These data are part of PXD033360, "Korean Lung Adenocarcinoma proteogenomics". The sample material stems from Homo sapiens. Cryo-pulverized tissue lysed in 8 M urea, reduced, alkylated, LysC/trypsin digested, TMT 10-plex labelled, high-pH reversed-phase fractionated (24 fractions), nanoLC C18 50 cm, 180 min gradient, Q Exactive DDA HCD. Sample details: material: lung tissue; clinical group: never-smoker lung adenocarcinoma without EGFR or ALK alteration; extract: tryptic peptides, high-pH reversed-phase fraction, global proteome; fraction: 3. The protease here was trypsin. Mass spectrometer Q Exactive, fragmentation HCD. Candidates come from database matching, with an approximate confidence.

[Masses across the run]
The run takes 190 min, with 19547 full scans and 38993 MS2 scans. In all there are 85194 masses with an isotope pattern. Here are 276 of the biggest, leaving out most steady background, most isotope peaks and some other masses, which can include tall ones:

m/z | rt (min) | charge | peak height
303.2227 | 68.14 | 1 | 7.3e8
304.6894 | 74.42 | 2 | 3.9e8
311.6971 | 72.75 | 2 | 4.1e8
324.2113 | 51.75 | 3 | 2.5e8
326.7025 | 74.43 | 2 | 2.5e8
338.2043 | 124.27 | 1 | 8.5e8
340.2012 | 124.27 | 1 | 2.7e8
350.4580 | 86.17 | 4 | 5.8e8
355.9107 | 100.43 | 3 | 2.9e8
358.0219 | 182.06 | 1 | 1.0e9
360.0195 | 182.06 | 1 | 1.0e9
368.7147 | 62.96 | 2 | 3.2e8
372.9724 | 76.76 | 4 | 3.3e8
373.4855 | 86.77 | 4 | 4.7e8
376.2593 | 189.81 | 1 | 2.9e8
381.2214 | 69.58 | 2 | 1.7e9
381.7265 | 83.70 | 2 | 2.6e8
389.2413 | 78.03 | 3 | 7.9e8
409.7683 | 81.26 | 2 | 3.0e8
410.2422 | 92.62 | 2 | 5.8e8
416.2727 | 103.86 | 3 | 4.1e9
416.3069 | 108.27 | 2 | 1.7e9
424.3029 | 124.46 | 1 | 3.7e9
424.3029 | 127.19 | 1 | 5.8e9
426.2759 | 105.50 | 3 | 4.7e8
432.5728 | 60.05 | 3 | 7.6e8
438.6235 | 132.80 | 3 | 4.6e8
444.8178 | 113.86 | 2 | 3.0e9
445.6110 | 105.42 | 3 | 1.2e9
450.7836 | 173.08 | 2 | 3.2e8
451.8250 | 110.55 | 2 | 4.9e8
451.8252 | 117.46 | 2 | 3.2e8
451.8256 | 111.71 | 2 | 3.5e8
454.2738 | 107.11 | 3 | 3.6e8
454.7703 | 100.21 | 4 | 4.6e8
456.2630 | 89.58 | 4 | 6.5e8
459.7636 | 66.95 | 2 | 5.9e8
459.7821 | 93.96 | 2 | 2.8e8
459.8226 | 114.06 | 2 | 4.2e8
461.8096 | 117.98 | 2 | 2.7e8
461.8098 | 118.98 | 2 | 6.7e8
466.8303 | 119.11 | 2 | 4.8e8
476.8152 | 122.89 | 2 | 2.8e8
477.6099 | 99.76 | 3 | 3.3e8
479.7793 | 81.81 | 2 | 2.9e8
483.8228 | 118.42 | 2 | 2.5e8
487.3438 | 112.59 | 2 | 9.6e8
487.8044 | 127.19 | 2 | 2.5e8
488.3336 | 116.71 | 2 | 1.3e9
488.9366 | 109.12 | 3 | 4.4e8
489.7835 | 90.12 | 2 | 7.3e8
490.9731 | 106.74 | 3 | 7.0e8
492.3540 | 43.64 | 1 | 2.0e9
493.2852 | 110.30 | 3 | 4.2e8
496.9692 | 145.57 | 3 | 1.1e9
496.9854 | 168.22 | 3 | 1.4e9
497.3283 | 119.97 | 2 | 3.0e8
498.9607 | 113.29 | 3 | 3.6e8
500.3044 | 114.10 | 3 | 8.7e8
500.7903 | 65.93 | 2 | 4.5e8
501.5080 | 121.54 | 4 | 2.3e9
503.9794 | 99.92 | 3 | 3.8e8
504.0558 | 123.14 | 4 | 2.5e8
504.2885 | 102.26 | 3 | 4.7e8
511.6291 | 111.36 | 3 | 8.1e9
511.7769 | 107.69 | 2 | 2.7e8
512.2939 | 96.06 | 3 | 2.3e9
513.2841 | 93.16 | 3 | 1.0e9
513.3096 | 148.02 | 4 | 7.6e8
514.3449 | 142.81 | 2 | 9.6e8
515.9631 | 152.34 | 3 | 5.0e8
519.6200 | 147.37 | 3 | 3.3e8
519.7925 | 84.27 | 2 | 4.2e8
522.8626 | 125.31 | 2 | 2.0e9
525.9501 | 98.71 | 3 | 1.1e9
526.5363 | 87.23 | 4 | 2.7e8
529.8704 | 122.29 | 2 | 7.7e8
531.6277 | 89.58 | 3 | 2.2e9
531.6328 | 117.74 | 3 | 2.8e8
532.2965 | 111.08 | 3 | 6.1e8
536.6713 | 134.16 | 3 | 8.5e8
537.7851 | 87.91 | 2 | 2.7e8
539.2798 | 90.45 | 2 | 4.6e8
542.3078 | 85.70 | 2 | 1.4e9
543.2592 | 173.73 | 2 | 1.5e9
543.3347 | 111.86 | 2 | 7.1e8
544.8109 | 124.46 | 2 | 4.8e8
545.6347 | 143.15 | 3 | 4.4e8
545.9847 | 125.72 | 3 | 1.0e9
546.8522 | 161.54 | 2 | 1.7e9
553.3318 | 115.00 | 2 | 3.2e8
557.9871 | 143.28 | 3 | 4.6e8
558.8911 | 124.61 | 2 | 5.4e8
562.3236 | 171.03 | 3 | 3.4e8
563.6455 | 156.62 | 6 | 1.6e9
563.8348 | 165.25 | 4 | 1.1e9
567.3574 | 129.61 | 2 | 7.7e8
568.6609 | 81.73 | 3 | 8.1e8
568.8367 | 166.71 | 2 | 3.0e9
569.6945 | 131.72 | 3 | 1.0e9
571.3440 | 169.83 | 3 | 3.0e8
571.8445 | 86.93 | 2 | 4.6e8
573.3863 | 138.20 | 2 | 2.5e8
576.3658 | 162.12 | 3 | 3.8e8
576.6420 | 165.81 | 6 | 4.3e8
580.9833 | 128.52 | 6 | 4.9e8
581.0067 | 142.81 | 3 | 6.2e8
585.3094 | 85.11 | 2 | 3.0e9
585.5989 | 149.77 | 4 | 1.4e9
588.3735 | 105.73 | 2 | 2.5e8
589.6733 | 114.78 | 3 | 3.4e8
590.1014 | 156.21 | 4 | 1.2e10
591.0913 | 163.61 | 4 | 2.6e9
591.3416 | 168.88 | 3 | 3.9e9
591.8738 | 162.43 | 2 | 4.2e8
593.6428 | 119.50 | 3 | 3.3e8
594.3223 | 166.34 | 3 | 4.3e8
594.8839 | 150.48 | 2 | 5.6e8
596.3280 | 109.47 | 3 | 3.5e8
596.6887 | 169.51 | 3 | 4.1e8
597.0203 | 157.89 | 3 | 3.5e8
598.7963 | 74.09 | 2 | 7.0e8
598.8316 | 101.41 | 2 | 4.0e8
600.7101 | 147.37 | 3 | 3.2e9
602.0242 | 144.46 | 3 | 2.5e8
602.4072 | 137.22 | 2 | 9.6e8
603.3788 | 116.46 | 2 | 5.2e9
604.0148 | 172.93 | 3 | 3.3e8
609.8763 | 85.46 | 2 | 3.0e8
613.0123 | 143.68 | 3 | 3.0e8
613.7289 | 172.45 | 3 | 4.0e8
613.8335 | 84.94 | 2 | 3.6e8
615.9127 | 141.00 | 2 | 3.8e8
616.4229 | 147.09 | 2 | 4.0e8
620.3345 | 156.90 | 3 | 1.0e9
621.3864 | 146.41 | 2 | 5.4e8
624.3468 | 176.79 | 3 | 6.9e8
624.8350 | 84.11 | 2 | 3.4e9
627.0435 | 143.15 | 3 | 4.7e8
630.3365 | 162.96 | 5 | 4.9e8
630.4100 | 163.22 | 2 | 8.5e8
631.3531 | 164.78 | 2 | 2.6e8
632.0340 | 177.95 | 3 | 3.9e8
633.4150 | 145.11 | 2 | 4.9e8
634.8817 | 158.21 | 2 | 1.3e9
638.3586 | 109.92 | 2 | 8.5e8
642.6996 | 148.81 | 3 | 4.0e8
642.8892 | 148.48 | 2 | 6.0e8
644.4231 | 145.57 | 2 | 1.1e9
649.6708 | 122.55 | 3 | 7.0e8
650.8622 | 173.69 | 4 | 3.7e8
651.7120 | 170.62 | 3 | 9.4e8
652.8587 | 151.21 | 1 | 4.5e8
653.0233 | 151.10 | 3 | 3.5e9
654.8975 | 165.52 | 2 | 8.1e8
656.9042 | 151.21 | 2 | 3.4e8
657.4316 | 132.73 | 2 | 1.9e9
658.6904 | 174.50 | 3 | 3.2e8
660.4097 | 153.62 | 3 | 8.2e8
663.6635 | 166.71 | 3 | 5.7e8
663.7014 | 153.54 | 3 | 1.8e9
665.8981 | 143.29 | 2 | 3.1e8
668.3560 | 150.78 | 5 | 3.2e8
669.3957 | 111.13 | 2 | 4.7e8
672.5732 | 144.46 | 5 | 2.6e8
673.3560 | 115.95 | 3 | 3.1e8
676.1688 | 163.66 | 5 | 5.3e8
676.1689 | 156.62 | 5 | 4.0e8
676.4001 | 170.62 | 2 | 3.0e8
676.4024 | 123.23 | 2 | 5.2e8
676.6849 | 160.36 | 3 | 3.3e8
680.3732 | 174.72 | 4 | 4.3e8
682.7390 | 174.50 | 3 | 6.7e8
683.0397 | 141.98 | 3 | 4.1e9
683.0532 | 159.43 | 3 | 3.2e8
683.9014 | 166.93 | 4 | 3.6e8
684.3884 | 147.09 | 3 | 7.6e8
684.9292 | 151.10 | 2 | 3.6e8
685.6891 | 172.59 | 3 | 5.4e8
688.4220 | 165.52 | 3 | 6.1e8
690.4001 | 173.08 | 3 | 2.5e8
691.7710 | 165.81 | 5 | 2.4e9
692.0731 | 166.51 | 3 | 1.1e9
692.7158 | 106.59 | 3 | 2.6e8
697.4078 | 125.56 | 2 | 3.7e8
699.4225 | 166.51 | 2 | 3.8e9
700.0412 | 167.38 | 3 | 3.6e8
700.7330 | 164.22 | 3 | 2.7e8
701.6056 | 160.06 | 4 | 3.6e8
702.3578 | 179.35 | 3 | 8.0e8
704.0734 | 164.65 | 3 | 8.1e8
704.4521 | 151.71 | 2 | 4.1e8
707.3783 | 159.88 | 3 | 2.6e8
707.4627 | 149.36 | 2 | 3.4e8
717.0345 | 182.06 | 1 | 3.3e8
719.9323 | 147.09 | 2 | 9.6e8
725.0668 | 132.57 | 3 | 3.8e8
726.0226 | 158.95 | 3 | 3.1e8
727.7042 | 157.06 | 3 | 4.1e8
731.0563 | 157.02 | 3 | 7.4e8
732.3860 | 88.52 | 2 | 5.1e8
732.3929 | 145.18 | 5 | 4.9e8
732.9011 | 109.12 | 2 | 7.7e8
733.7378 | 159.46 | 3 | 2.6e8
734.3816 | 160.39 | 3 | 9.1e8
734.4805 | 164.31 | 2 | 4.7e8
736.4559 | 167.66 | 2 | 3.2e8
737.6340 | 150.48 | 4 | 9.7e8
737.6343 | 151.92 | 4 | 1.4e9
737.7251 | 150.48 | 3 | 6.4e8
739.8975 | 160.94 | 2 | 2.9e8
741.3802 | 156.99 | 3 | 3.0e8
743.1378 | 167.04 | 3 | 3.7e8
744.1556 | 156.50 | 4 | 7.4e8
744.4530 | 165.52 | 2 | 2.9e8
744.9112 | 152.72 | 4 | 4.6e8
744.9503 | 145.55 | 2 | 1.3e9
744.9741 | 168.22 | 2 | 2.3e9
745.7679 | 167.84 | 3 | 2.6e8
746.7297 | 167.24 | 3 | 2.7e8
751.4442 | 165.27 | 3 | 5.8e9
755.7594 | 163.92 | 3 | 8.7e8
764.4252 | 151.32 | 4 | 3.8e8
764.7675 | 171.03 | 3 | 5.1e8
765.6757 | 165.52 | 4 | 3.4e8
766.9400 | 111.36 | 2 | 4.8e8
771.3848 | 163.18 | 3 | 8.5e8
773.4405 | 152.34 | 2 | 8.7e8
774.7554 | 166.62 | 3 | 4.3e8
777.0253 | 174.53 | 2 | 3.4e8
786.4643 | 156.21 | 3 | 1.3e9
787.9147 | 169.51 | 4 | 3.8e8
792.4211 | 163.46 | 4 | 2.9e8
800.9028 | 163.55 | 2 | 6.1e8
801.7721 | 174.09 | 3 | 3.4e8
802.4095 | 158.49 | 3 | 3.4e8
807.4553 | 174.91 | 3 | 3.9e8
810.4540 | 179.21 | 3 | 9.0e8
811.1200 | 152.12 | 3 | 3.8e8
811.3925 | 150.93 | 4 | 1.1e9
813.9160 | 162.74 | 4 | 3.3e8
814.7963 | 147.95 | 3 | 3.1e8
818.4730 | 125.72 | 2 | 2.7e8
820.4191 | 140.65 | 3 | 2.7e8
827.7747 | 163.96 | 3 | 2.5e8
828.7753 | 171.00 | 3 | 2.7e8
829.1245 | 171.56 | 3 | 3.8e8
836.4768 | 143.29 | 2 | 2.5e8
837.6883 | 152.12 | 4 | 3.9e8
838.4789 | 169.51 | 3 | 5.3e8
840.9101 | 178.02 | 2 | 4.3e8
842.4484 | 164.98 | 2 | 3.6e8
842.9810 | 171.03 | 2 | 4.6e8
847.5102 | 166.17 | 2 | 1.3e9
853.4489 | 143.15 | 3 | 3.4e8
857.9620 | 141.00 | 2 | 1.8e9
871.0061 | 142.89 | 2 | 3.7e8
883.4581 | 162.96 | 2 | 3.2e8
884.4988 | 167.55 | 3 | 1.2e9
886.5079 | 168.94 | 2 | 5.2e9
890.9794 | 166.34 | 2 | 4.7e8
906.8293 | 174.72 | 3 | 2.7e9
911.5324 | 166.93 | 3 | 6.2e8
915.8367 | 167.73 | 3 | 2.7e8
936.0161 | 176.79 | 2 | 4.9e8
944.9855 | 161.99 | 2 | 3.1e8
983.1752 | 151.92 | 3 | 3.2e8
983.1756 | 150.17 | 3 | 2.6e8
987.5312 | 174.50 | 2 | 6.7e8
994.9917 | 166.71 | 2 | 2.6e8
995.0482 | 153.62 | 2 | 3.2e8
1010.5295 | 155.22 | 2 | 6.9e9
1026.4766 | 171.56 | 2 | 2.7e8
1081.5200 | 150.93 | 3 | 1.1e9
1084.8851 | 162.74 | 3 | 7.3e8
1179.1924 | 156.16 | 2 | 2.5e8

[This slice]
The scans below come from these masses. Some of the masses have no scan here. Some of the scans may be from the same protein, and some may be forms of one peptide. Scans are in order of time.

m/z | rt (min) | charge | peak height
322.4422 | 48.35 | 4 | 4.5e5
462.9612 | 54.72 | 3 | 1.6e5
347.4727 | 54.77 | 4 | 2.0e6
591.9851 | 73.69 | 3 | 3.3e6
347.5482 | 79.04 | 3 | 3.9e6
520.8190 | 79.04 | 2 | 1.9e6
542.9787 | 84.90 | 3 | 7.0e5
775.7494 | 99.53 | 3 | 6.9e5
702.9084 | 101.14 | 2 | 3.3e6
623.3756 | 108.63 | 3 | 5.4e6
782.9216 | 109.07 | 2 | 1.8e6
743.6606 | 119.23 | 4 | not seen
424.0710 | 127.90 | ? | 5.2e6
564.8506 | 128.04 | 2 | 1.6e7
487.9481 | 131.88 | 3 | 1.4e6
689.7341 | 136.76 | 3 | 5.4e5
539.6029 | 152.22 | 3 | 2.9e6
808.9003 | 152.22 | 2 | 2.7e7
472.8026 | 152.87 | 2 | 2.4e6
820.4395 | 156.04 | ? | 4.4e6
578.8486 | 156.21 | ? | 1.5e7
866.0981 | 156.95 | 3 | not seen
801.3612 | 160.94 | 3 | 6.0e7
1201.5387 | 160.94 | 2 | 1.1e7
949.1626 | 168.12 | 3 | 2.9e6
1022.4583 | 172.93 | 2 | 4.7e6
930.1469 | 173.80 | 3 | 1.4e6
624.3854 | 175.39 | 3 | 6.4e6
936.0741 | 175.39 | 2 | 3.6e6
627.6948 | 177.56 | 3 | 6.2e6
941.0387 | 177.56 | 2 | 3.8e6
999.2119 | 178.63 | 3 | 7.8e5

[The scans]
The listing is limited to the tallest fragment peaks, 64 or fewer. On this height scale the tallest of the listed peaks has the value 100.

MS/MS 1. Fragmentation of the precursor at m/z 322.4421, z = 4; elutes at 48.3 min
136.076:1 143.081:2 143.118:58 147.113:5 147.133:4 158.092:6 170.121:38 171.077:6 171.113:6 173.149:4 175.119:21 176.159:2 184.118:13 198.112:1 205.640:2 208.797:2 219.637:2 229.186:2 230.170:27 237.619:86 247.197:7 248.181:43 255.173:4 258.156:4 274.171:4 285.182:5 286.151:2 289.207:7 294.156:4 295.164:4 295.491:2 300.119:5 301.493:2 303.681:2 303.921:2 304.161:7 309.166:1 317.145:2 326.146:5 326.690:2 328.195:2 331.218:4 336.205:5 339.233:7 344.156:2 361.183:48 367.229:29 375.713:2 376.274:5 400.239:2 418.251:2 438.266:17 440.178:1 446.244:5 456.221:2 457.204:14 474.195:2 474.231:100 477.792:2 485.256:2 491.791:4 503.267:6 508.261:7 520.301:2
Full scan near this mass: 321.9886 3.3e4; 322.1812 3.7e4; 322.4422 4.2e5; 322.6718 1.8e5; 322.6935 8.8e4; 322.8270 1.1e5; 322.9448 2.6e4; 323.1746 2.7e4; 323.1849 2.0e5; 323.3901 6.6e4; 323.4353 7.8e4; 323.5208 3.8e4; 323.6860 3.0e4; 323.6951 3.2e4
Annotated peaks: {"y1": 376.274, "y5^2+": 375.713, "b1": 367.229, "b1^2+": 184.118, "b2": 438.266, "b2^2+": 219.637, "b4-H2O^2+": 303.681, "a1": 339.233, "cleaved tag": 230.170}
Peptide matches:
#1 [+229.1629]-HAVSEGTK[+229.1629], fairly confident, 90%
Source protein: Histone H2B type 1-O (H2BC17, P23527) (or a close relative)

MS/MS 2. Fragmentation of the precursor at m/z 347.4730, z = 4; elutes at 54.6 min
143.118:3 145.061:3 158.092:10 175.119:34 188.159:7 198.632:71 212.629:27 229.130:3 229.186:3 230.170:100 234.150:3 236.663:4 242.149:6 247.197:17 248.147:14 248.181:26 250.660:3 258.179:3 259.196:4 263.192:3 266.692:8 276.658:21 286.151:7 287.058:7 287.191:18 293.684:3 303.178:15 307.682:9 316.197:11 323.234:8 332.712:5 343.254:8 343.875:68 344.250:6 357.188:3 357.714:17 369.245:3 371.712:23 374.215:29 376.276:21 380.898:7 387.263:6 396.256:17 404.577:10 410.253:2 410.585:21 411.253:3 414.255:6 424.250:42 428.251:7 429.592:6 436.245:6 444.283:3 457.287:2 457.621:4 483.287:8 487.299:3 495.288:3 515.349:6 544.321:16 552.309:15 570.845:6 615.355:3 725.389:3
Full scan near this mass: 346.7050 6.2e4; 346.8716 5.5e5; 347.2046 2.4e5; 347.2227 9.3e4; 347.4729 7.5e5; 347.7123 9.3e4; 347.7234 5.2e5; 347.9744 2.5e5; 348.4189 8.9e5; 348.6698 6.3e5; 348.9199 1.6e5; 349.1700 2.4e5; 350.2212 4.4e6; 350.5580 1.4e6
Annotated peaks: {"y1": 376.276, "y2^2+": 266.692, "y3^2+": 323.234, "y4^2+": 387.263, "y5^2+": 444.283, "b2^2+": 250.660, "b3^2+": 307.682, "b4^2+": 371.712, "b5^2+": 428.251, "y2-NH3": 515.349, "y2-NH3^2+": 258.179, "b2-NH3": 483.287, "b2-NH3^2+": 242.149, "b4-NH3": 725.389, "cleaved tag": 230.170}
Peptide matches:
#1 [+229.1629]-RNNQIRK[+229.1629], fairly confident, 90%
Source protein: Small ribosomal subunit protein eS1 (RPS3A, P61247)

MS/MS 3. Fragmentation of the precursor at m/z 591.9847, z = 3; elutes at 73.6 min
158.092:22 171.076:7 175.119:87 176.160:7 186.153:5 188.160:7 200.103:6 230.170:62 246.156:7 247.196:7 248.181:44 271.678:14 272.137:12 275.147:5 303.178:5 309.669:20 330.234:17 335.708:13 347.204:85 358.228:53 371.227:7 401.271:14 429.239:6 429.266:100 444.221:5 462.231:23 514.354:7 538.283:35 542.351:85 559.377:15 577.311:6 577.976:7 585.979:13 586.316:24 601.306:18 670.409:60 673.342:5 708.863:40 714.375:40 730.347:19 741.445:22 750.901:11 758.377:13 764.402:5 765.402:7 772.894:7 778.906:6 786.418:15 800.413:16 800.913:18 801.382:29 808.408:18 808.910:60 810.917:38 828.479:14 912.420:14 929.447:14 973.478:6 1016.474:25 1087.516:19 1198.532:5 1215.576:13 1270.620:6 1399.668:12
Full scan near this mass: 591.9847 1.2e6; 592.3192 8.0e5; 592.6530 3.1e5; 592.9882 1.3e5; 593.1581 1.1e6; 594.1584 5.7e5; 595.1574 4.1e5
Annotated peaks: {"y1": 175.119, "y2": 246.156, "y3": 347.204, "y4": 462.231, "y5^2+": 309.669, "y12^2+": 673.342, "y13^2+": 708.863, "b1": 358.228, "b2": 429.266, "b3": 542.351, "b4": 670.409, "b5": 741.445, "b6": 828.479, "b11^2+": 714.375, "b13^2+": 800.413, "y1-NH3": 158.092, "y4-H2O": 444.221, "y5-NH3": 601.306, "y6-NH3": 730.347, "y7-NH3": 801.382, "y8-NH3": 929.447, "y9-NH3": 1016.474, "y10-NH3": 1087.516, "y11-NH3": 1215.576, "a1": 330.234, "a2": 401.271, "a3": 514.354, "prec-H2O^3+": 585.979, "int(QA)": 200.103, "int(RD)": 272.137, "cleaved tag": 230.170, "prec-H2O^3+ isotope": 586.316, "b13^2+ isotope": 800.913}
Peptide matches:
#1 [+229.1629]-QALQASQAERDTAR, confident, 99%
Source protein: Cingulin (CGN, Q9P2M7)

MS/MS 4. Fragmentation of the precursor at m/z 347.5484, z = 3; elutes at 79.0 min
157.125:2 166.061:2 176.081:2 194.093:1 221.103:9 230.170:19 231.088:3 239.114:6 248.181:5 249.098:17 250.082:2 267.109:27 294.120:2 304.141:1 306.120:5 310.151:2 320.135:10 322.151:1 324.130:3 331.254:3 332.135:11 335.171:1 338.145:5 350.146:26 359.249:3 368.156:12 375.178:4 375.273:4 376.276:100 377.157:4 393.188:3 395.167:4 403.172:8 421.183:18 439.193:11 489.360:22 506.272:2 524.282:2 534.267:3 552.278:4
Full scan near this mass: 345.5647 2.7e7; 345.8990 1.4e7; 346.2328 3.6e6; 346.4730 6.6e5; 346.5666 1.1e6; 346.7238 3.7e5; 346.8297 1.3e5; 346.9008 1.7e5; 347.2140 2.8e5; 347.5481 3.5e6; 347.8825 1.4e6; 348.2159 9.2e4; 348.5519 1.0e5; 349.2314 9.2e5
Annotated peaks: {"y1": 376.276, "y2": 489.360, "b2": 267.109, "b3": 368.156, "b4": 439.193, "b5": 552.278, "y1-NH3": 359.249, "b2-H2O": 249.098, "b3-H2O": 350.146, "b4-H2O": 421.183, "b5-H2O": 534.267, "a2": 239.114, "a5": 524.282, "int(HTA)": 310.151, "cleaved tag": 230.170}
Peptide matches:
#1 EHTALLK[+229.1629], confident, 99%
Source protein: Large ribosomal subunit protein eL33 (RPL35A, P18077)

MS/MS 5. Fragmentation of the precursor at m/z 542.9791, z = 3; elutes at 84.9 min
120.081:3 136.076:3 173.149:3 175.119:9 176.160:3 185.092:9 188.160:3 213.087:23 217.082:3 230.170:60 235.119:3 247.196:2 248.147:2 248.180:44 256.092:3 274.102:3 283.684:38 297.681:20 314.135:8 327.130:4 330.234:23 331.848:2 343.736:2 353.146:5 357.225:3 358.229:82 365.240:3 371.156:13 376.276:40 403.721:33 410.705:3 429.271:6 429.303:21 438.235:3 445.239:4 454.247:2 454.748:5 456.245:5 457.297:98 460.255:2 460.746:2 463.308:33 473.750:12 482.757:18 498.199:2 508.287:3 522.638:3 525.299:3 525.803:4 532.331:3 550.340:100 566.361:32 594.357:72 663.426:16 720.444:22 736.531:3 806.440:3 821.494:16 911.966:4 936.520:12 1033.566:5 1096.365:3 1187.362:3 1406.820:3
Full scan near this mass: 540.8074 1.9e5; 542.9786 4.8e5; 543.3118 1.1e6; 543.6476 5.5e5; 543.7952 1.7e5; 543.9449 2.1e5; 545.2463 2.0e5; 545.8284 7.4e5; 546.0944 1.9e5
Annotated peaks: {"y1": 376.276, "y2": 463.308, "y3": 550.340, "y4": 663.426, "y5": 720.444, "y6": 821.494, "y7": 936.520, "y8": 1033.566, "b1": 358.229, "b2": 457.297, "b3": 594.357, "b3^2+": 297.681, "b5": 806.440, "b5^2+": 403.721, "b6^2+": 454.247, "b7^2+": 482.757, "y3-H2O": 532.331, "y7-NH3^2+": 460.255, "y8-H2O^2+": 508.287, "b6-H2O^2+": 445.239, "b7-H2O^2+": 473.750, "a1": 330.234, "a2": 429.303, "a3": 566.361, "int(PD-CO)": 185.092, "int(PD)": 213.087, "int(DT)": 217.082, "int(HP)": 235.119, "int(DTG-H2O)": 256.092, "int(DTG)": 274.102, "int(PDT)": 314.135, "int(PDTG)": 371.156, "cleaved tag": 230.170}
Peptide matches:
#1 [+229.1629]-QVHPDTGISSK[+229.1629], confident, 99%
Source protein: Histone H2B type 1-O (H2BC17, P23527) (or a close relative)

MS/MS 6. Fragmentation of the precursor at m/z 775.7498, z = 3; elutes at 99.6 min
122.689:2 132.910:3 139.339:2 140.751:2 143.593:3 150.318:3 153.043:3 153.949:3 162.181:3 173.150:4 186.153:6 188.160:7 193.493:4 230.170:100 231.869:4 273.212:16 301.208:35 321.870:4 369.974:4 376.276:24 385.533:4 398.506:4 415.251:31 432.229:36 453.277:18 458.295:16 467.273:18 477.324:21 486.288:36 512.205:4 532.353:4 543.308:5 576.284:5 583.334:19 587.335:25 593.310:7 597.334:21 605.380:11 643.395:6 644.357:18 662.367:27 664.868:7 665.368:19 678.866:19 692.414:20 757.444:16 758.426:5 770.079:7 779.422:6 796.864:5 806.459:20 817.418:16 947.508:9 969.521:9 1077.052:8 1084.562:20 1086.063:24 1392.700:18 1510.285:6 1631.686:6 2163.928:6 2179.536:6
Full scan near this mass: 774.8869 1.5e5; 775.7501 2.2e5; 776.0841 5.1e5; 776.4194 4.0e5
Annotated peaks: {"y1": 376.276, "y2": 477.324, "y3": 605.380, "y4": 692.414, "y5": 806.459, "y6": 969.521, "y9": 1392.700, "y12^2+": 947.508, "b2": 432.229, "b4": 576.284, "b5^2+": 467.273, "b7^2+": 597.334, "b8^2+": 678.866, "b10^2+": 817.418, "prec-NH3^3+": 770.079, "cleaved tag": 230.170}
Peptide matches:
#1 [+229.1629]-SDSGK[+229.1629]PYYYNSQTK[+229.1629], confident, 99%
Source protein: Pre-mRNA-processing factor 40 homolog A (PRPF40A, O75400)

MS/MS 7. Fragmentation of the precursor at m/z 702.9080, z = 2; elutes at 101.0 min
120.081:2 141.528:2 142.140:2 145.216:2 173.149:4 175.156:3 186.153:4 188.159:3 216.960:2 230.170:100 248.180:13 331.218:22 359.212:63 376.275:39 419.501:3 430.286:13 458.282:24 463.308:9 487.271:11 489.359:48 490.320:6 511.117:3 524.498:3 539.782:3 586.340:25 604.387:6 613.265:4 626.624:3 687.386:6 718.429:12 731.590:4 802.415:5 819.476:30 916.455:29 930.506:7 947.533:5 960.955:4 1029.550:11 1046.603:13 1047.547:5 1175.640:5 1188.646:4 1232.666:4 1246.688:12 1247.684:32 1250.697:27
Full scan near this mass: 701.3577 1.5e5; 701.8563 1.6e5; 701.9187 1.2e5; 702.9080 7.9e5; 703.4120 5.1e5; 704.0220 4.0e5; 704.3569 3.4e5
Annotated peaks: {"y1": 376.275, "y2": 489.359, "y3": 604.387, "y4": 718.429, "y5": 819.476, "y6": 947.533, "y7": 1046.603, "b1": 359.212, "b2": 458.282, "b3": 586.340, "b4": 687.386, "b6": 916.455, "b7": 1029.550, "y6-NH3": 930.506, "a1": 331.218, "a2": 430.286, "cleaved tag": 230.170}
Peptide matches:
#1 [+229.1629]-EVQTNDLK[+229.1629], confident, 99%
Source protein: Small ribosomal subunit protein eS1 (RPS3A, P61247)

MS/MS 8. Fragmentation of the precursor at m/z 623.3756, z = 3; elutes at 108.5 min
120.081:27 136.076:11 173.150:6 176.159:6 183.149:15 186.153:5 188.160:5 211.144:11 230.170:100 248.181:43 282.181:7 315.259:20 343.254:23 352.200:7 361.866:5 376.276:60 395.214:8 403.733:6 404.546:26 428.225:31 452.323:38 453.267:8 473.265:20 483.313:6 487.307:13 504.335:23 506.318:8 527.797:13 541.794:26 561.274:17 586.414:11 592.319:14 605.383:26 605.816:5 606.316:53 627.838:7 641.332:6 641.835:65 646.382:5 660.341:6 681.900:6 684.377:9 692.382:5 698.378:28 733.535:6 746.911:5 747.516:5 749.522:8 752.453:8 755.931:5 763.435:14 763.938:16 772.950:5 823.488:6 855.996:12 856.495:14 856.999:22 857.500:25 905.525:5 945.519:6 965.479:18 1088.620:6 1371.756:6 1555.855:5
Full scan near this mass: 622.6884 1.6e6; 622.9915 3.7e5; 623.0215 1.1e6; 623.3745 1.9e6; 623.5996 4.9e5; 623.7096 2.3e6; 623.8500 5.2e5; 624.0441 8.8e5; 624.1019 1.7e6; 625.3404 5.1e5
Annotated peaks: {"y1": 376.276, "y2": 733.535, "y4^2+": 452.323, "y9^2+": 681.900, "y10^2+": 763.435, "b1": 343.254, "b2": 506.318, "b4": 692.382, "b7": 965.479, "a1": 315.259, "imm. Y": 136.076, "cleaved tag": 230.170, "y10^2+ isotope": 763.938}
Peptide matches:
#1 [+229.1629]-IYGESADAVK[+229.1629]K[+229.1629], confident, 99%
Source protein: RNA-binding protein FXR1 (FXR1, P51114)

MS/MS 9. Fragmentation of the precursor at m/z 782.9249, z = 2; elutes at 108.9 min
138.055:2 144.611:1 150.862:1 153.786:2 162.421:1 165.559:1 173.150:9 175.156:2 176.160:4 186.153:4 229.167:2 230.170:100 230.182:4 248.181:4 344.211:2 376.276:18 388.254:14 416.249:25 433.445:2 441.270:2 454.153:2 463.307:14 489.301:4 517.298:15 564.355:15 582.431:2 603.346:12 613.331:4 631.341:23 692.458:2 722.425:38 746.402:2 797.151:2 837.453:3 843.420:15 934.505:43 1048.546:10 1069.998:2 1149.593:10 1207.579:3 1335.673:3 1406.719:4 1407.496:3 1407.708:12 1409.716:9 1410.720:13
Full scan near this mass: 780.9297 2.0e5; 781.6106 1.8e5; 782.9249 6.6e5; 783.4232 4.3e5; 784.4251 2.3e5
Annotated peaks: {"y1": 376.276, "y2": 463.307, "y3": 564.355, "y5": 722.425, "y6": 837.453, "y7": 934.505, "y8": 1048.546, "y9": 1149.593, "b1": 416.249, "b2": 517.298, "b3": 631.341, "b5": 843.420, "b3-H2O": 613.331, "a1": 388.254, "a2": 489.301, "a3": 603.346, "cleaved tag": 230.170}
Peptide matches:
#1 [+229.1629]-WTNPDGTTSK[+229.1629], confident, 99%
Source protein: Tensin-2 (TNS2, Q63HR2)

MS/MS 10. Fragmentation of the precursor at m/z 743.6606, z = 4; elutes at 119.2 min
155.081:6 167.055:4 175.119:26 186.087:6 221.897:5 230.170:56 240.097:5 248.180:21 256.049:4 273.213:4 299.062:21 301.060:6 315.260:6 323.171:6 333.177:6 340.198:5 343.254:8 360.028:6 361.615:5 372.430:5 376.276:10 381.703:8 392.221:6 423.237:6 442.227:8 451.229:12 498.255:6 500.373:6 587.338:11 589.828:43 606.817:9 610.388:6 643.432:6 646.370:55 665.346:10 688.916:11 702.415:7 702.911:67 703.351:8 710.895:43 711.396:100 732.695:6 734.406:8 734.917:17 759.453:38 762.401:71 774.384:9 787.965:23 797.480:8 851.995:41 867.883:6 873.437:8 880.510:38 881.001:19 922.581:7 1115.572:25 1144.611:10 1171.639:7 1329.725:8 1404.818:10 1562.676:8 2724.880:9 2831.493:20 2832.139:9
Annotated peaks: {"y1": 175.119, "y5": 665.346, "y5^2+": 333.177, "y6": 762.401, "y6^2+": 381.703, "y9": 1115.572, "y10^2+": 606.817, "b10^2+": 589.828, "b11^2+": 646.370, "b12": 1404.818, "b12^2+": 702.911, "b13^2+": 759.453, "b14^2+": 787.965, "b15^2+": 851.995, "b16^2+": 880.510, "y7-NH3": 873.437, "b4-NH3": 610.388, "int(PG)": 155.081, "int(GQ)": 186.087, "int(PPQ)": 323.171, "int(PPQQ)": 451.229, "cleaved tag": 230.170}
Peptide matches:
#1 [+229.1629]-GALRPGNGPEILLGQGPPQQPPQQHR, fairly confident, 90%
Source protein: BMP-2-inducible protein kinase (BMP2K, Q9NSY1)

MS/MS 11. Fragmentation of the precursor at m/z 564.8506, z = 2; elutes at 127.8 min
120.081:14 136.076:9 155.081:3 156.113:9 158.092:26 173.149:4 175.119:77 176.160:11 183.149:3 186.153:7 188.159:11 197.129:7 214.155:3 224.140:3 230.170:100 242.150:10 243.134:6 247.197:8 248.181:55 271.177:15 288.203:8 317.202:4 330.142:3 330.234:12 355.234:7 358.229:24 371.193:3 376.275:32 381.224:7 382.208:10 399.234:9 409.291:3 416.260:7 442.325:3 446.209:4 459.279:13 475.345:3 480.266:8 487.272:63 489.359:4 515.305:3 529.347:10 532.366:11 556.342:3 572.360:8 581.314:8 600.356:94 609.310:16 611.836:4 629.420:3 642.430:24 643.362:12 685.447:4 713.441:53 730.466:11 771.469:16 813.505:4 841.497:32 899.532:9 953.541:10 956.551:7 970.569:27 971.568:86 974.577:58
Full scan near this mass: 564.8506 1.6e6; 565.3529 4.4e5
Annotated peaks: {"y1": 175.119, "y2": 288.203, "y3": 416.260, "y4": 529.347, "y5": 642.430, "y6": 771.469, "b1": 358.229, "b2": 487.272, "b3": 600.356, "b4": 713.441, "b5": 841.497, "y1-NH3": 158.092, "y2-NH3": 271.177, "y3-NH3": 399.234, "a1": 330.234, "a2": 459.279, "a3": 572.360, "a4": 685.447, "a5": 813.505, "prec-NH3^2+": 556.342, "int(LQ-CO)": 214.155, "int(LQ)": 242.150, "int(EL)": 243.134, "int(LLQ)": 355.234, "cleaved tag": 230.170}
Peptide matches:
#1 [+229.1629]-QELLQLR, confident, 99%
Source protein: Cingulin (CGN, Q9P2M7) (or a close relative)

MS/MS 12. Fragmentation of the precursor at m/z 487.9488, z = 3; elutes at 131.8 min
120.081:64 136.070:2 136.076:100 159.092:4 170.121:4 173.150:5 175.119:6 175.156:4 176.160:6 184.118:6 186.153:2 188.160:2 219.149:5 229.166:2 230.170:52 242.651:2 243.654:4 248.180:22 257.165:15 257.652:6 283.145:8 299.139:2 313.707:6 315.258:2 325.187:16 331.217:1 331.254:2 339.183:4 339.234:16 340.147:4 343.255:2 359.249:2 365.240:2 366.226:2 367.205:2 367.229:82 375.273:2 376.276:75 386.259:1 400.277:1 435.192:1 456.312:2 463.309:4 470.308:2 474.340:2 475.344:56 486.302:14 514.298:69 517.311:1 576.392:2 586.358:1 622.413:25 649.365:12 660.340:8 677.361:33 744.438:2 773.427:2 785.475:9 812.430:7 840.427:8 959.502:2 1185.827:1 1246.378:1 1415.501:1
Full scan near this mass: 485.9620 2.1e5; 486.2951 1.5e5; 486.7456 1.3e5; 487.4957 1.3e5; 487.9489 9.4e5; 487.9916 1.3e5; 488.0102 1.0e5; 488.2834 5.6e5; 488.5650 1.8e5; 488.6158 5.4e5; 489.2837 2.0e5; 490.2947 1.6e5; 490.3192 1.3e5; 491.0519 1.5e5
Annotated peaks: {"y1": 376.276, "y2": 475.344, "y3": 622.413, "y4": 785.475, "b1": 367.229, "b1^2+": 184.118, "b2": 514.298, "b2^2+": 257.652, "b3": 677.361, "b3^2+": 339.183, "b4": 840.427, "y1-NH3": 359.249, "a1": 339.234, "a2": 486.302, "a3": 649.365, "a4": 812.430, "imm. F": 120.081, "imm. Y": 136.076, "cleaved tag": 230.170}
Peptide matches:
#1 [+229.1629]-HFYYFVK[+229.1629], confident, 99%
Source protein: MOB kinase activator 3A (MOB3A, Q96BX8)

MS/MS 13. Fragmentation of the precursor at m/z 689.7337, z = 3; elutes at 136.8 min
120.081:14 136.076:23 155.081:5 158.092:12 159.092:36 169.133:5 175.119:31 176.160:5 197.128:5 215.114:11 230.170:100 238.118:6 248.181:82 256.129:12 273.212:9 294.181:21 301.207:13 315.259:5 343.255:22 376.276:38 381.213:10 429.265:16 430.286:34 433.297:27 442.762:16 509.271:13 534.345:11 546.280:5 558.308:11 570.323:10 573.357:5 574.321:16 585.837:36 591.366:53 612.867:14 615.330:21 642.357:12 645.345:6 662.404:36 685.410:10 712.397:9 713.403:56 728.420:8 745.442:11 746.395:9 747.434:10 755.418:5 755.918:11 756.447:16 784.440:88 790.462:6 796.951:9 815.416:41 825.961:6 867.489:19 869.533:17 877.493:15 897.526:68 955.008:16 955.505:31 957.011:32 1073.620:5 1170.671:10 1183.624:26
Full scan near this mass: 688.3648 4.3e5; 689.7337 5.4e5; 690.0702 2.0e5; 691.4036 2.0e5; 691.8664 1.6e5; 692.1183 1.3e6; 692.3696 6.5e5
Annotated peaks: {"y1": 376.276, "y2": 433.297, "y3": 534.345, "y4": 591.366, "y5": 662.404, "y6": 790.462, "y7": 877.493, "y9": 1073.620, "y10": 1170.671, "y10^2+": 585.837, "b1": 343.255, "b2": 430.286, "b5": 713.403, "b6": 784.440, "b7": 897.526, "y4-H2O": 573.357, "a1": 315.259, "a5": 685.410, "a6": 756.447, "a7": 869.533, "int(PPV)": 294.181, "int(PPVS)": 381.213, "int(PPVSQ)": 509.271, "cleaved tag": 230.170}
Peptide matches:
#1 [+229.1629]-LSPGEALPPVSQAGTGK[+229.1629], confident, 99%
Source protein: Tensin-2 (TNS2, Q63HR2)

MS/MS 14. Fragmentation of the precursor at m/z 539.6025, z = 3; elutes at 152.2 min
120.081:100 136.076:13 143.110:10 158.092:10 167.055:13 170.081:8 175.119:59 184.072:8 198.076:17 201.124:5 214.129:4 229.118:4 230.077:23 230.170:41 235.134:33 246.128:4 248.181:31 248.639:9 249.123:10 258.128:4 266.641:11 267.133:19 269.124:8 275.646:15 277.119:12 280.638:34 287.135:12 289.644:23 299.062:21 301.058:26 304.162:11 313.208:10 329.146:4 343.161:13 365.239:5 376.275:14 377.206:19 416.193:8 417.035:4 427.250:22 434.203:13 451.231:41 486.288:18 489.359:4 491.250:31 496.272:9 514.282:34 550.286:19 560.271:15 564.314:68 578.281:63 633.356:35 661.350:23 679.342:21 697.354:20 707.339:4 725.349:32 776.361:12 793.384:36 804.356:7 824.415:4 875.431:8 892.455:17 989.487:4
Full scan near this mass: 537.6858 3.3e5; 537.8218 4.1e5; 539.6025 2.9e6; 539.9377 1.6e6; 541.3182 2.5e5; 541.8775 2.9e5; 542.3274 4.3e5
Annotated peaks: {"y1": 175.119, "y2": 304.162, "y3": 451.231, "y4": 564.314, "y5": 679.342, "y6": 793.384, "y7": 892.455, "b1": 377.206, "b2": 491.250, "b3": 578.281, "b4": 725.349, "b5": 824.415, "y1-NH3": 158.092, "y2-NH3": 287.135, "y3-NH3": 434.203, "y6-NH3": 776.361, "y7-NH3": 875.431, "b2-CH4SO": 427.250, "b3-CH4SO": 514.282, "b3-H2O": 560.271, "b4-CH4SO": 661.350, "b4-H2O": 707.339, "b7-CH4SO": 989.487, "a3": 550.286, "a4": 697.354, "int(DI-CO)": 201.124, "int(DI)": 229.118, "int(ND)": 230.077, "int(FE-CO)": 249.123, "int(FE)": 277.119, "int(VND)": 329.146, "int(NDI)": 343.161, "imm. F": 120.081, "cleaved tag": 230.170}
Peptide matches:
#1 [+229.1629]-M[+15.9949]NSFVNDIFER, confident, 99%
Source protein: Histone H2B type 1-O (H2BC17, P23527) (or a close relative)

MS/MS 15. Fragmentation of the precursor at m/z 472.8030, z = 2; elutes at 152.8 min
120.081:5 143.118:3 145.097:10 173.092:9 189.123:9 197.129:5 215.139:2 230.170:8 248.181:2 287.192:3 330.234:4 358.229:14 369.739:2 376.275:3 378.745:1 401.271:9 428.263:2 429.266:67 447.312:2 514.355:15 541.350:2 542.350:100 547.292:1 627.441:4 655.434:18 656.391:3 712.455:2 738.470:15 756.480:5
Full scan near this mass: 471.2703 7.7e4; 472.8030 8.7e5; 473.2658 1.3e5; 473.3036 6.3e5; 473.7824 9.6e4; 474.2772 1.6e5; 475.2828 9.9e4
Annotated peaks: {"y2": 189.123, "b1": 287.192, "b2": 358.229, "b3": 429.266, "b4": 542.350, "b5": 655.434, "b6": 756.480, "b6-H2O": 738.470, "a2": 330.234, "a3": 401.271, "a4": 514.355, "a5": 627.441, "int(TA-CO)": 145.097, "int(TA)": 173.092, "int(IT-H2O)": 197.129, "int(IT)": 215.139, "cleaved tag": 230.170}
Peptide matches:
#1 [+229.1629]-GAALITAV, confident, 99%
Source protein: Hexokinase-1 (HK1, P19367) (or a close relative)

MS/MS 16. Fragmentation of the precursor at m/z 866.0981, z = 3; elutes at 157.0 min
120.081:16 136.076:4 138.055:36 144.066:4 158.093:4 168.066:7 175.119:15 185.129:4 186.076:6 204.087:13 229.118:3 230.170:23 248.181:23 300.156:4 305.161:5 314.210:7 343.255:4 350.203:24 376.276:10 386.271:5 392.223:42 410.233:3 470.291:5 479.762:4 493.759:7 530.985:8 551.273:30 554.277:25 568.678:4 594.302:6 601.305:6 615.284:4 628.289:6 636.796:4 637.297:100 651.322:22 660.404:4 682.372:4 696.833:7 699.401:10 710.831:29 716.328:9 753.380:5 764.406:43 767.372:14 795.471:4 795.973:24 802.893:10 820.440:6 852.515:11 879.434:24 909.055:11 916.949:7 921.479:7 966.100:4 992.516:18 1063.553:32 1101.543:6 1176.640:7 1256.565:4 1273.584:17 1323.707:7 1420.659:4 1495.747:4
Annotated peaks: {"y1": 175.119, "y5": 594.302, "y6": 651.322, "y7": 764.406, "y8": 879.434, "y9": 992.516, "y10": 1063.553, "y11": 1176.640, "y12": 1323.707, "y14": 1495.747, "b1": 386.271, "b4": 699.401, "b4^2+": 350.203, "b7^2+": 493.759, "b8": 1101.543, "b8^2+": 551.273, "b10": 1273.584, "b10^2+": 637.297, "b11": 1420.659, "b11^2+": 710.831, "b12^2+": 767.372, "b13^2+": 802.893, "b15^2+": 916.949, "y1-NH3": 158.093, "y2-NH3": 305.161, "b2-NH3": 470.291, "b4-NH3": 682.372, "b10-NH3": 1256.565, "b10-H2O^2+": 628.289, "int(LA)": 185.129, "int(LD)": 229.118, "int(ALD)": 300.156, "imm. F": 120.081, "cleaved tag": 230.170}
Peptide matches:
#1 [+229.1629]-RTPDGTEN[+0.9840]GDFLALDLGGTNFR, confident, 99%
Source protein: Hexokinase-1 (HK1, P19367)

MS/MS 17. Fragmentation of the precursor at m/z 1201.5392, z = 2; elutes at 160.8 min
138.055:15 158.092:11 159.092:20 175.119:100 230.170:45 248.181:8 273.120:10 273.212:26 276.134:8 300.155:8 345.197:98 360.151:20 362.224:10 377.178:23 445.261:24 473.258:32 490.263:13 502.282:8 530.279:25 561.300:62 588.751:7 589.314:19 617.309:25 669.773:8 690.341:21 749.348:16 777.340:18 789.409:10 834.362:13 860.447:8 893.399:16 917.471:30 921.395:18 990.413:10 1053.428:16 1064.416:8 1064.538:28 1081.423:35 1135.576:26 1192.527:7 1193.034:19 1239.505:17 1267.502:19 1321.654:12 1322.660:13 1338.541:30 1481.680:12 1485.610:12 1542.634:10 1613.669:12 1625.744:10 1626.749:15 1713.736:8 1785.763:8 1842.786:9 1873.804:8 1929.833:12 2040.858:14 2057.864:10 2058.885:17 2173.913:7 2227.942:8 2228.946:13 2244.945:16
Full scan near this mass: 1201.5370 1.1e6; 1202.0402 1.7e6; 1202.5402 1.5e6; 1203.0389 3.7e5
Annotated peaks: {"y1": 175.119, "y3": 377.178, "y4": 490.263, "y5": 561.300, "y6": 690.341, "y7": 789.409, "y8": 860.447, "y9": 917.471, "y10": 1064.538, "y11": 1135.576, "y12": 1321.654, "y13": 1481.680, "y15": 1625.744, "y16": 1785.763, "y18": 1929.833, "y19": 2057.864, "b1": 345.197, "b2": 473.258, "b3": 530.279, "b4": 617.309, "b5": 777.340, "b6": 834.362, "b7": 921.395, "b8": 1081.423, "b9": 1267.502, "b10": 1338.541, "b11": 1485.610, "b12": 1542.634, "b13": 1613.669, "b19": 2227.942, "y1-NH3": 158.092, "y2-NH3": 273.120, "y3-NH3": 360.151, "y19-NH3": 2040.858, "a2": 445.261, "a3": 502.282, "a4": 589.314, "a5": 749.348, "a7": 893.399, "a8": 1053.428, "a9": 1239.505, "prec-H2O^2+": 1192.527, "prec-NH3^2+": 1193.034, "int(AFG)": 276.134, "int(AVE)": 300.155, "imm. W": 159.092, "cleaved tag": 230.170, "y12 isotope": 1322.660, "y15 isotope": 1626.749, "y19 isotope": 2058.885, "b19 isotope": 2228.946}
Peptide matches:
#1 [+229.1629]-DQGSC[+57.0215]GSC[+57.0215]WAFGAVEAISDR, confident, 99%
Source protein: Cathepsin B (CTSB, P07858)

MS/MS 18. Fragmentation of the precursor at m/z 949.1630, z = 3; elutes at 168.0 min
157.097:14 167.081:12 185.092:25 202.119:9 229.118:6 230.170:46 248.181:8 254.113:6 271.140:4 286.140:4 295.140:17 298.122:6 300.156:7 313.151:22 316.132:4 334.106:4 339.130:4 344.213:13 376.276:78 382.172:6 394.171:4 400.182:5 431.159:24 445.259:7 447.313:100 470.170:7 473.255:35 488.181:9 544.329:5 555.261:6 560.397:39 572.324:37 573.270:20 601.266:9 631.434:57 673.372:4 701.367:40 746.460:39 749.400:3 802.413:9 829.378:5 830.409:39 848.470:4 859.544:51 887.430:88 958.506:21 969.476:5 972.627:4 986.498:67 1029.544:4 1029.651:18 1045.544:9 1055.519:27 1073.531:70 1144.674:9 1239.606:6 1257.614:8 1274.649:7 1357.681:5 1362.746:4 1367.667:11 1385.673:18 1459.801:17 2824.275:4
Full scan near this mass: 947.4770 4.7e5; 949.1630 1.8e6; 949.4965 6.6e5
Annotated peaks: {"y1": 376.276, "y2": 447.313, "y3": 560.397, "y4": 631.434, "y5": 746.460, "y6": 859.544, "y7": 972.627, "y8": 1029.651, "y9": 1144.674, "y11": 1362.746, "y12": 1459.801, "b1": 344.213, "b2": 473.255, "b3": 572.324, "b4": 701.367, "b5": 830.409, "b6": 887.430, "b7": 986.498, "b8": 1073.531, "b10": 1257.614, "b11": 1385.673, "b7-NH3": 969.476, "b8-H2O": 1055.519, "b10-H2O": 1239.606, "b11-H2O": 1367.667, "a2": 445.259, "a3": 544.329, "a4": 673.372, "a5": 802.413, "a7": 958.506, "a11": 1357.681, "int(GV)": 157.097, "int(SP-H2O)": 167.081, "int(SP)": 185.092, "int(EV)": 229.118, "int(EGV)": 286.140, "int(PSQ-H2O)": 295.140, "int(PSM-H2O)": 298.122, "int(LDA)": 300.156, "int(PSQ)": 313.151, "int(PSM)": 316.132, "int(SMD)": 334.106, "int(SPSQ)": 400.182, "int(PSMD)": 431.159, "int(PSMDG)": 488.181, "int(PSMDGI)": 601.266, "cleaved tag": 230.170}
Peptide matches:
#1 [+229.1629]-NEVEEGVSPSQPSMDGILDAIAK[+229.1629] as its M+1 isotope, confident, 99%
Source protein: Exocyst complex component 3 (EXOC3, O60645)

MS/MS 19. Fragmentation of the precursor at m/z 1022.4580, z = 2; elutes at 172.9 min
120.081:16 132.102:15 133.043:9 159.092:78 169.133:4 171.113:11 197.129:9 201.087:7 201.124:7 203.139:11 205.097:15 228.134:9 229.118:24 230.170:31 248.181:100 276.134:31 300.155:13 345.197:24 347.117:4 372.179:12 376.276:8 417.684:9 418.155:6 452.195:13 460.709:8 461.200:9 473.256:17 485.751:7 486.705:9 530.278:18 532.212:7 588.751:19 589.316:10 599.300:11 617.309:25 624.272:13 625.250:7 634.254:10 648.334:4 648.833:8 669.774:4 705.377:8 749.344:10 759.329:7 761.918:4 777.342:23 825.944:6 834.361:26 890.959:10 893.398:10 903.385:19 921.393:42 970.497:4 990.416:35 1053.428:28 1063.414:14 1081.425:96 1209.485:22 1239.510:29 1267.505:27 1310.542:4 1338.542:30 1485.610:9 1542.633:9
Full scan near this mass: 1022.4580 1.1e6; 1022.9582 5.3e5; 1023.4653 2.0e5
Relative to scan 17, the neutral mass is about 358.16 Da lighter. Shared peaks include scan 17's b5, b6, b7, b8, b9, b10, b11 and b12. Moved by the same mass: scan 17's y4 to 132.102 (y1 here), y5 to 203.139 (y2 here).
Annotated peaks: {"y1": 132.102, "y2": 203.139, "b1": 345.197, "b2": 473.256, "b3": 530.278, "b4": 617.309, "b5": 777.342, "b6": 834.361, "b7": 921.393, "b8": 1081.425, "b9": 1267.505, "b10": 1338.542, "b11": 1485.610, "b12": 1542.633, "b4-H2O": 599.300, "b5-H2O": 759.329, "b7-H2O": 903.385, "b8-H2O": 1063.414, "a4": 589.316, "a5": 749.344, "a7": 893.398, "a8": 1053.428, "a9": 1239.510, "a10": 1310.542, "int(AV)": 171.113, "int(EA)": 201.087, "int(VE-CO)": 201.124, "int(FG)": 205.097, "int(GAV)": 228.134, "int(VE)": 229.118, "int(AFG)": 276.134, "int(AVE)": 300.155, "int(C[+57.0215]W)": 347.117, "int(C[+57.0215]WA)": 418.155, "imm. F": 120.081, "imm. C(cam)": 133.043, "imm. W": 159.092, "cleaved tag": 230.170}
Peptide matches:
#1 [+229.1629]-DQGSC[+57.0215]GSC[+57.0215]WAFGAVEAI, confident, 99%
Source protein: Cathepsin B (CTSB, P07858)

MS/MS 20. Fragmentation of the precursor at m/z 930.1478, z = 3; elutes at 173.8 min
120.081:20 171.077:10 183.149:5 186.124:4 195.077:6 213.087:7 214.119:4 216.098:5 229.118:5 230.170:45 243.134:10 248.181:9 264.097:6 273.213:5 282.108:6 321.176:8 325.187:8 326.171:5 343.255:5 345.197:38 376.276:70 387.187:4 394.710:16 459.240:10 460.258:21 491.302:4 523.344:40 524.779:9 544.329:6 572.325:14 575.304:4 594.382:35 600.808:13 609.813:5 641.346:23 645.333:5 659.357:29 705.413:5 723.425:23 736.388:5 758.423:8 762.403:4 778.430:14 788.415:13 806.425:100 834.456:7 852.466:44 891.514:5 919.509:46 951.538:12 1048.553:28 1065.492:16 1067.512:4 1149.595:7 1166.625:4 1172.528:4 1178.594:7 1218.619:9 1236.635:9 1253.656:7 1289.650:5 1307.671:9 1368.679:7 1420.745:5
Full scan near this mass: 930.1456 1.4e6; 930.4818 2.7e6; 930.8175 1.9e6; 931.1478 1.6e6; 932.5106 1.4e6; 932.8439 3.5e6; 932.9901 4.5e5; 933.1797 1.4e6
Annotated peaks: {"y1": 376.276, "y2": 523.344, "y3": 594.382, "y4": 723.425, "y5": 852.466, "y6": 951.538, "y8": 1166.625, "y9": 1253.656, "y10": 1368.679, "b1": 345.197, "b2": 459.240, "b3": 572.325, "b4": 659.357, "b5": 806.425, "b6": 919.509, "b7": 1048.553, "b8": 1149.595, "b9": 1236.635, "b10": 1307.671, "b11": 1420.745, "y4-H2O": 705.413, "y5-H2O": 834.456, "y7-NH3^2+": 524.779, "y8-NH3^2+": 575.304, "b4-H2O": 641.346, "b5-H2O": 788.415, "b9-H2O": 1218.619, "b10-H2O": 1289.650, "a3": 544.329, "a5": 778.430, "a6": 891.514, "int(NV-CO)": 186.124, "int(NV)": 214.119, "int(TN)": 216.098, "int(LD)": 229.118, "int(IE)": 243.134, "int(SALD)": 387.187, "imm. F": 120.081, "cleaved tag": 230.170}
Peptide matches:
#1 [+229.1629]-N[+0.9840]NLSFIETSALDSTNVEEAFK[+229.1629], fairly confident, 95%
Source protein: Ras-related protein Rab-11B (RAB11B, Q15907)

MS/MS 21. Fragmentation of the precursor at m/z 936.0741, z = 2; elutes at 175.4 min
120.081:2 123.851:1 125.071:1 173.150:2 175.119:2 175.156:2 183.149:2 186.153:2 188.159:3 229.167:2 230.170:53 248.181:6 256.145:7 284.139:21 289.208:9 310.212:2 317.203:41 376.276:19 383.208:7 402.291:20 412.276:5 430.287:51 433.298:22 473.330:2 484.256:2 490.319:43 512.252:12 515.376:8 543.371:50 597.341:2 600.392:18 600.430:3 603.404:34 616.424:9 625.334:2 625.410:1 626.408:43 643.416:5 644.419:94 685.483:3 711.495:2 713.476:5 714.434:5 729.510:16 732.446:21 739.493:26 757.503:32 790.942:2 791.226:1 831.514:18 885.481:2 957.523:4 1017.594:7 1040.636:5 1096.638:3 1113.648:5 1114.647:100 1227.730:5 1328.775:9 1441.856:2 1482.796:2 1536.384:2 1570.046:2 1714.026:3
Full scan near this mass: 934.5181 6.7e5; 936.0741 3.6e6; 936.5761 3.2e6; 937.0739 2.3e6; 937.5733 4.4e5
Annotated peaks: {"y1": 376.276, "y2": 433.298, "y3": 490.319, "y4": 603.404, "y5": 732.446, "y6": 831.514, "y7": 1017.594, "y8": 1114.647, "y9": 1227.730, "y10": 1328.775, "y11": 1441.856, "b1": 317.203, "b2": 430.287, "b3": 543.371, "b4": 644.419, "b5": 757.503, "b7": 1040.636, "y5-H2O": 714.434, "y8-H2O": 1096.638, "b2-H2O": 412.276, "b4-H2O": 626.408, "b5-H2O": 739.493, "a1": 289.208, "a2": 402.291, "a3": 515.376, "a4": 616.424, "a5": 729.510, "int(PW-CO)": 256.145, "int(PW)": 284.139, "int(PWV)": 383.208, "int(PWVE)": 512.252, "int(PWVEL)": 625.334, "cleaved tag": 230.170}
Peptide matches:
#1 [+229.1629]-SILTIPWVELGGK[+229.1629], confident, 99%
Source protein: Oxysterol-binding protein-related protein 10 (OSBPL10, Q9BXB5)

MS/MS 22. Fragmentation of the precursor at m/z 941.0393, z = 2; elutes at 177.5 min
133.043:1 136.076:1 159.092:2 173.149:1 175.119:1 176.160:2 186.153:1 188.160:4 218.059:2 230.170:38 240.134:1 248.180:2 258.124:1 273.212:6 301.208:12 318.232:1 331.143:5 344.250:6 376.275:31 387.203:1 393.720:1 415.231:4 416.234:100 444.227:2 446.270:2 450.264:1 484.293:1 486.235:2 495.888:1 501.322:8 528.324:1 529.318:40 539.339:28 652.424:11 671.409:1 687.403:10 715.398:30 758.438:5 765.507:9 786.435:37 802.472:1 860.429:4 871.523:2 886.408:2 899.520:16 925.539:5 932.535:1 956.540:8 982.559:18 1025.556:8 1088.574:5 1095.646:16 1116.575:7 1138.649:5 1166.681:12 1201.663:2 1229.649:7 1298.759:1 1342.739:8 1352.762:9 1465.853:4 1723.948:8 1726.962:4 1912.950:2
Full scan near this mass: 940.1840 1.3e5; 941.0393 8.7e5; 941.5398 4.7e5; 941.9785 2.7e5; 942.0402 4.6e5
Annotated peaks: {"y1": 376.275, "y2": 539.339, "y3": 652.424, "y4": 765.507, "y5": 925.539, "y6": 982.559, "y7": 1095.646, "y8": 1166.681, "y9": 1352.762, "y10": 1465.853, "b1": 301.208, "b2": 416.234, "b3": 529.318, "b4": 715.398, "b5": 786.435, "b6": 899.520, "b7": 956.540, "b8": 1116.575, "b9": 1229.649, "b10": 1342.739, "a1": 273.212, "a3": 501.322, "a4": 687.403, "a5": 758.438, "a6": 871.523, "a8": 1088.574, "a9": 1201.663, "int(GC[+57.0215])": 218.059, "int(WA)": 258.124, "int(LGC[+57.0215])": 331.143, "int(C[+57.0215]LL)": 387.203, "int(LGC[+57.0215]L)": 444.227, "int(IWAL)": 484.293, "int(DIWA)": 486.235, "imm. C(cam)": 133.043, "imm. Y": 136.076, "imm. W": 159.092, "cleaved tag": 230.170}
Peptide matches:
#1 [+229.1629]-ADIWALGC[+57.0215]LLYK[+229.1629], confident, 99%
Source protein: BMP-2-inducible protein kinase (BMP2K, Q9NSY1) (or a close relative)

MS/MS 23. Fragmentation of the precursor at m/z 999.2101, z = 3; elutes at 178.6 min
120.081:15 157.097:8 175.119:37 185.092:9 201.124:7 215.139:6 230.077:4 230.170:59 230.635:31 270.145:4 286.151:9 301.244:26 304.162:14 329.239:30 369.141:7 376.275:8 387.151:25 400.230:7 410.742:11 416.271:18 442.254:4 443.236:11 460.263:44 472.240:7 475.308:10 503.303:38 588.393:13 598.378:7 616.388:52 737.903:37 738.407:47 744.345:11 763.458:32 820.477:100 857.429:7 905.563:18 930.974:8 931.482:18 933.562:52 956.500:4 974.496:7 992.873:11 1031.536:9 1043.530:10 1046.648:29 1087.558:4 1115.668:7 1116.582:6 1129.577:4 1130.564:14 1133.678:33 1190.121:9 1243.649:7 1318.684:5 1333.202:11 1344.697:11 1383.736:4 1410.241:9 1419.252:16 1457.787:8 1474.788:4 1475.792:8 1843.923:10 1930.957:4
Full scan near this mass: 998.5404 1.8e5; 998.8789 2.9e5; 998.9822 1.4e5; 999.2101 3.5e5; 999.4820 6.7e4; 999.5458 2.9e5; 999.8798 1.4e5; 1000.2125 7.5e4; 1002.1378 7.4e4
Annotated peaks: {"y1": 175.119, "y2": 304.162, "y3": 460.263, "y3^2+": 230.635, "y12^2+": 737.903, "y16^2+": 930.974, "y17^2+": 974.496, "y24^2+": 1333.202, "b1": 329.239, "b2": 416.271, "b3": 503.303, "b4": 616.388, "b5": 763.458, "b6": 820.477, "b7": 933.562, "b8": 1046.648, "b9": 1133.678, "y2-H2O": 286.151, "y3-H2O": 442.254, "y3-NH3": 443.236, "y5-NH3": 744.345, "y6-NH3": 857.429, "y7-NH3": 956.500, "y8-NH3": 1043.530, "y9-H2O": 1129.577, "y9-NH3": 1130.564, "y10-NH3": 1243.649, "y11-NH3": 1344.697, "y12-NH3": 1457.787, "y16-NH3": 1843.923, "y17-NH3": 1930.957, "b4-H2O": 598.378, "b9-H2O": 1115.668, "a1": 301.244, "a3": 475.308, "a4": 588.393, "a7": 905.563, "prec-NH3^3+": 992.873, "int(SP-CO)": 157.097, "int(SP)": 185.092, "int(SL)": 201.124, "int(LT)": 215.139, "int(PSSD)": 387.151, "imm. F": 120.081, "cleaved tag": 230.170, "y12^2+ isotope": 738.407, "y16^2+ isotope": 931.482}
Peptide matches:
#1 [+229.1629]-VSSLFGILSPSSDLTLSSVLWDRER as its M+2 isotope, confident, 99%
Source protein: Nuclear pore complex protein Nup133 (NUP133, Q8WUM0)

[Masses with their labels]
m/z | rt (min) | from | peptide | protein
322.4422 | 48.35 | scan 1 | [+229.1629]-HAVSEGTK[+229.1629] | H2BC17 (or a close relative)
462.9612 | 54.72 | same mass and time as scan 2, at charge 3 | [+229.1629]-RNNQIRK[+229.1629] | RPS3A
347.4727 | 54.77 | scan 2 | [+229.1629]-RNNQIRK[+229.1629] | RPS3A
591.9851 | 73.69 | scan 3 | [+229.1629]-QALQASQAERDTAR | CGN
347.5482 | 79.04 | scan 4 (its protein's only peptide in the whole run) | EHTALLK[+229.1629] | RPL35A (rests on one peptide)
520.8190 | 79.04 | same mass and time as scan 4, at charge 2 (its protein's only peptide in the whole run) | EHTALLK[+229.1629] | RPL35A (rests on one peptide)
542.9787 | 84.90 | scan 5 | [+229.1629]-QVHPDTGISSK[+229.1629] | H2BC17 (or a close relative)
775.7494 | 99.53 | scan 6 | [+229.1629]-SDSGK[+229.1629]PYYYNSQTK[+229.1629] | PRPF40A
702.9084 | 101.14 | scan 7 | [+229.1629]-EVQTNDLK[+229.1629] | RPS3A
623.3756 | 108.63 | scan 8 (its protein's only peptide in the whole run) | [+229.1629]-IYGESADAVK[+229.1629]K[+229.1629] | FXR1 (rests on one peptide)
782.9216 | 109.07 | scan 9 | [+229.1629]-WTNPDGTTSK[+229.1629] | TNS2
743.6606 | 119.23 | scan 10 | [+229.1629]-GALRPGNGPEILLGQGPPQQPPQQHR | BMP2K
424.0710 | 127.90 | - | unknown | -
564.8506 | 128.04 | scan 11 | [+229.1629]-QELLQLR | CGN (or a close relative)
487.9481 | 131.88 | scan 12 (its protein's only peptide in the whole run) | [+229.1629]-HFYYFVK[+229.1629] | MOB3A (rests on one peptide)
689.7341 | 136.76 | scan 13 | [+229.1629]-LSPGEALPPVSQAGTGK[+229.1629] | TNS2
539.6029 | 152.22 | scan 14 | [+229.1629]-M[+15.9949]NSFVNDIFER | H2BC17 (or a close relative)
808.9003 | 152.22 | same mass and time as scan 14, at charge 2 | [+229.1629]-M[+15.9949]NSFVNDIFER | H2BC17 (or a close relative)
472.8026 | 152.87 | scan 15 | [+229.1629]-GAALITAV | HK1 (or a close relative)
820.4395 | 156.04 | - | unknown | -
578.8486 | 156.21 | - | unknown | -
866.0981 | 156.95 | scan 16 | [+229.1629]-RTPDGTEN[+0.9840]GDFLALDLGGTNFR | HK1
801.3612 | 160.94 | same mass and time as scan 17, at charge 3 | [+229.1629]-DQGSC[+57.0215]GSC[+57.0215]WAFGAVEAISDR | CTSB
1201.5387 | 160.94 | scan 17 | [+229.1629]-DQGSC[+57.0215]GSC[+57.0215]WAFGAVEAISDR | CTSB
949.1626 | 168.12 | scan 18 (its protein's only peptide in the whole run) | [+229.1629]-NEVEEGVSPSQPSMDGILDAIAK[+229.1629] as its M+1 isotope | EXOC3 (rests on one peptide)
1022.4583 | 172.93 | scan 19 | [+229.1629]-DQGSC[+57.0215]GSC[+57.0215]WAFGAVEAI | CTSB
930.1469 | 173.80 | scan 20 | [+229.1629]-N[+0.9840]NLSFIETSALDSTNVEEAFK[+229.1629] | RAB11B
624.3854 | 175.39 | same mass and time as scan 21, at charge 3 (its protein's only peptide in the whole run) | [+229.1629]-SILTIPWVELGGK[+229.1629] | OSBPL10 (rests on one peptide)
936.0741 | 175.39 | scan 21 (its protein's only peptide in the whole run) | [+229.1629]-SILTIPWVELGGK[+229.1629] | OSBPL10 (rests on one peptide)
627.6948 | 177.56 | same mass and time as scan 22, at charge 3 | [+229.1629]-ADIWALGC[+57.0215]LLYK[+229.1629] | BMP2K (or a close relative)
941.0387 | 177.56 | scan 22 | [+229.1629]-ADIWALGC[+57.0215]LLYK[+229.1629] | BMP2K (or a close relative)
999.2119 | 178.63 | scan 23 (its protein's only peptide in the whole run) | [+229.1629]-VSSLFGILSPSSDLTLSSVLWDRER as its M+2 isotope | NUP133 (rests on one peptide)

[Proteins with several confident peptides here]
- Scans 1, 5 and 14: 3 peptides of Histone H2B type 1-O (H2BC17, P23527). These scans cover residues 48-58, 63-73 and 110-117 of its 126 residues. Each could also come from a close relative.
- Scans 2 and 7: 2 peptides of Small ribosomal subunit protein eS1 (RPS3A, P61247). These scans cover residues 146-152 and 175-182 of its 264 residues.
- Scans 3 and 11: 2 peptides of Cingulin (CGN, Q9P2M7). These scans cover residues 587-593 and 920-933 of its 1203 residues. 1 of the peptides could also come from a close relative.
- Scans 9 and 13: 2 peptides of Tensin-2 (TNS2, Q63HR2). These scans cover residues 940-956 and 1355-1364 of its 1409 residues.
- Scans 10 and 22: 2 peptides of BMP-2-inducible protein kinase (BMP2K, Q9NSY1). These scans cover residues 247-258 and 411-436 of its 1161 residues. 1 of the peptides could also come from a close relative.
- Scans 15 and 16: 2 peptides of Hexokinase-1 (HK1, P19367). These scans cover residues 518-539 and 900-907 of its 917 residues. 1 of the peptides could also come from a close relative.
- Scans 17 and 19: 2 peptides of Cathepsin B (CTSB, P07858). These scans cover residues 101-120 of its 339 residues.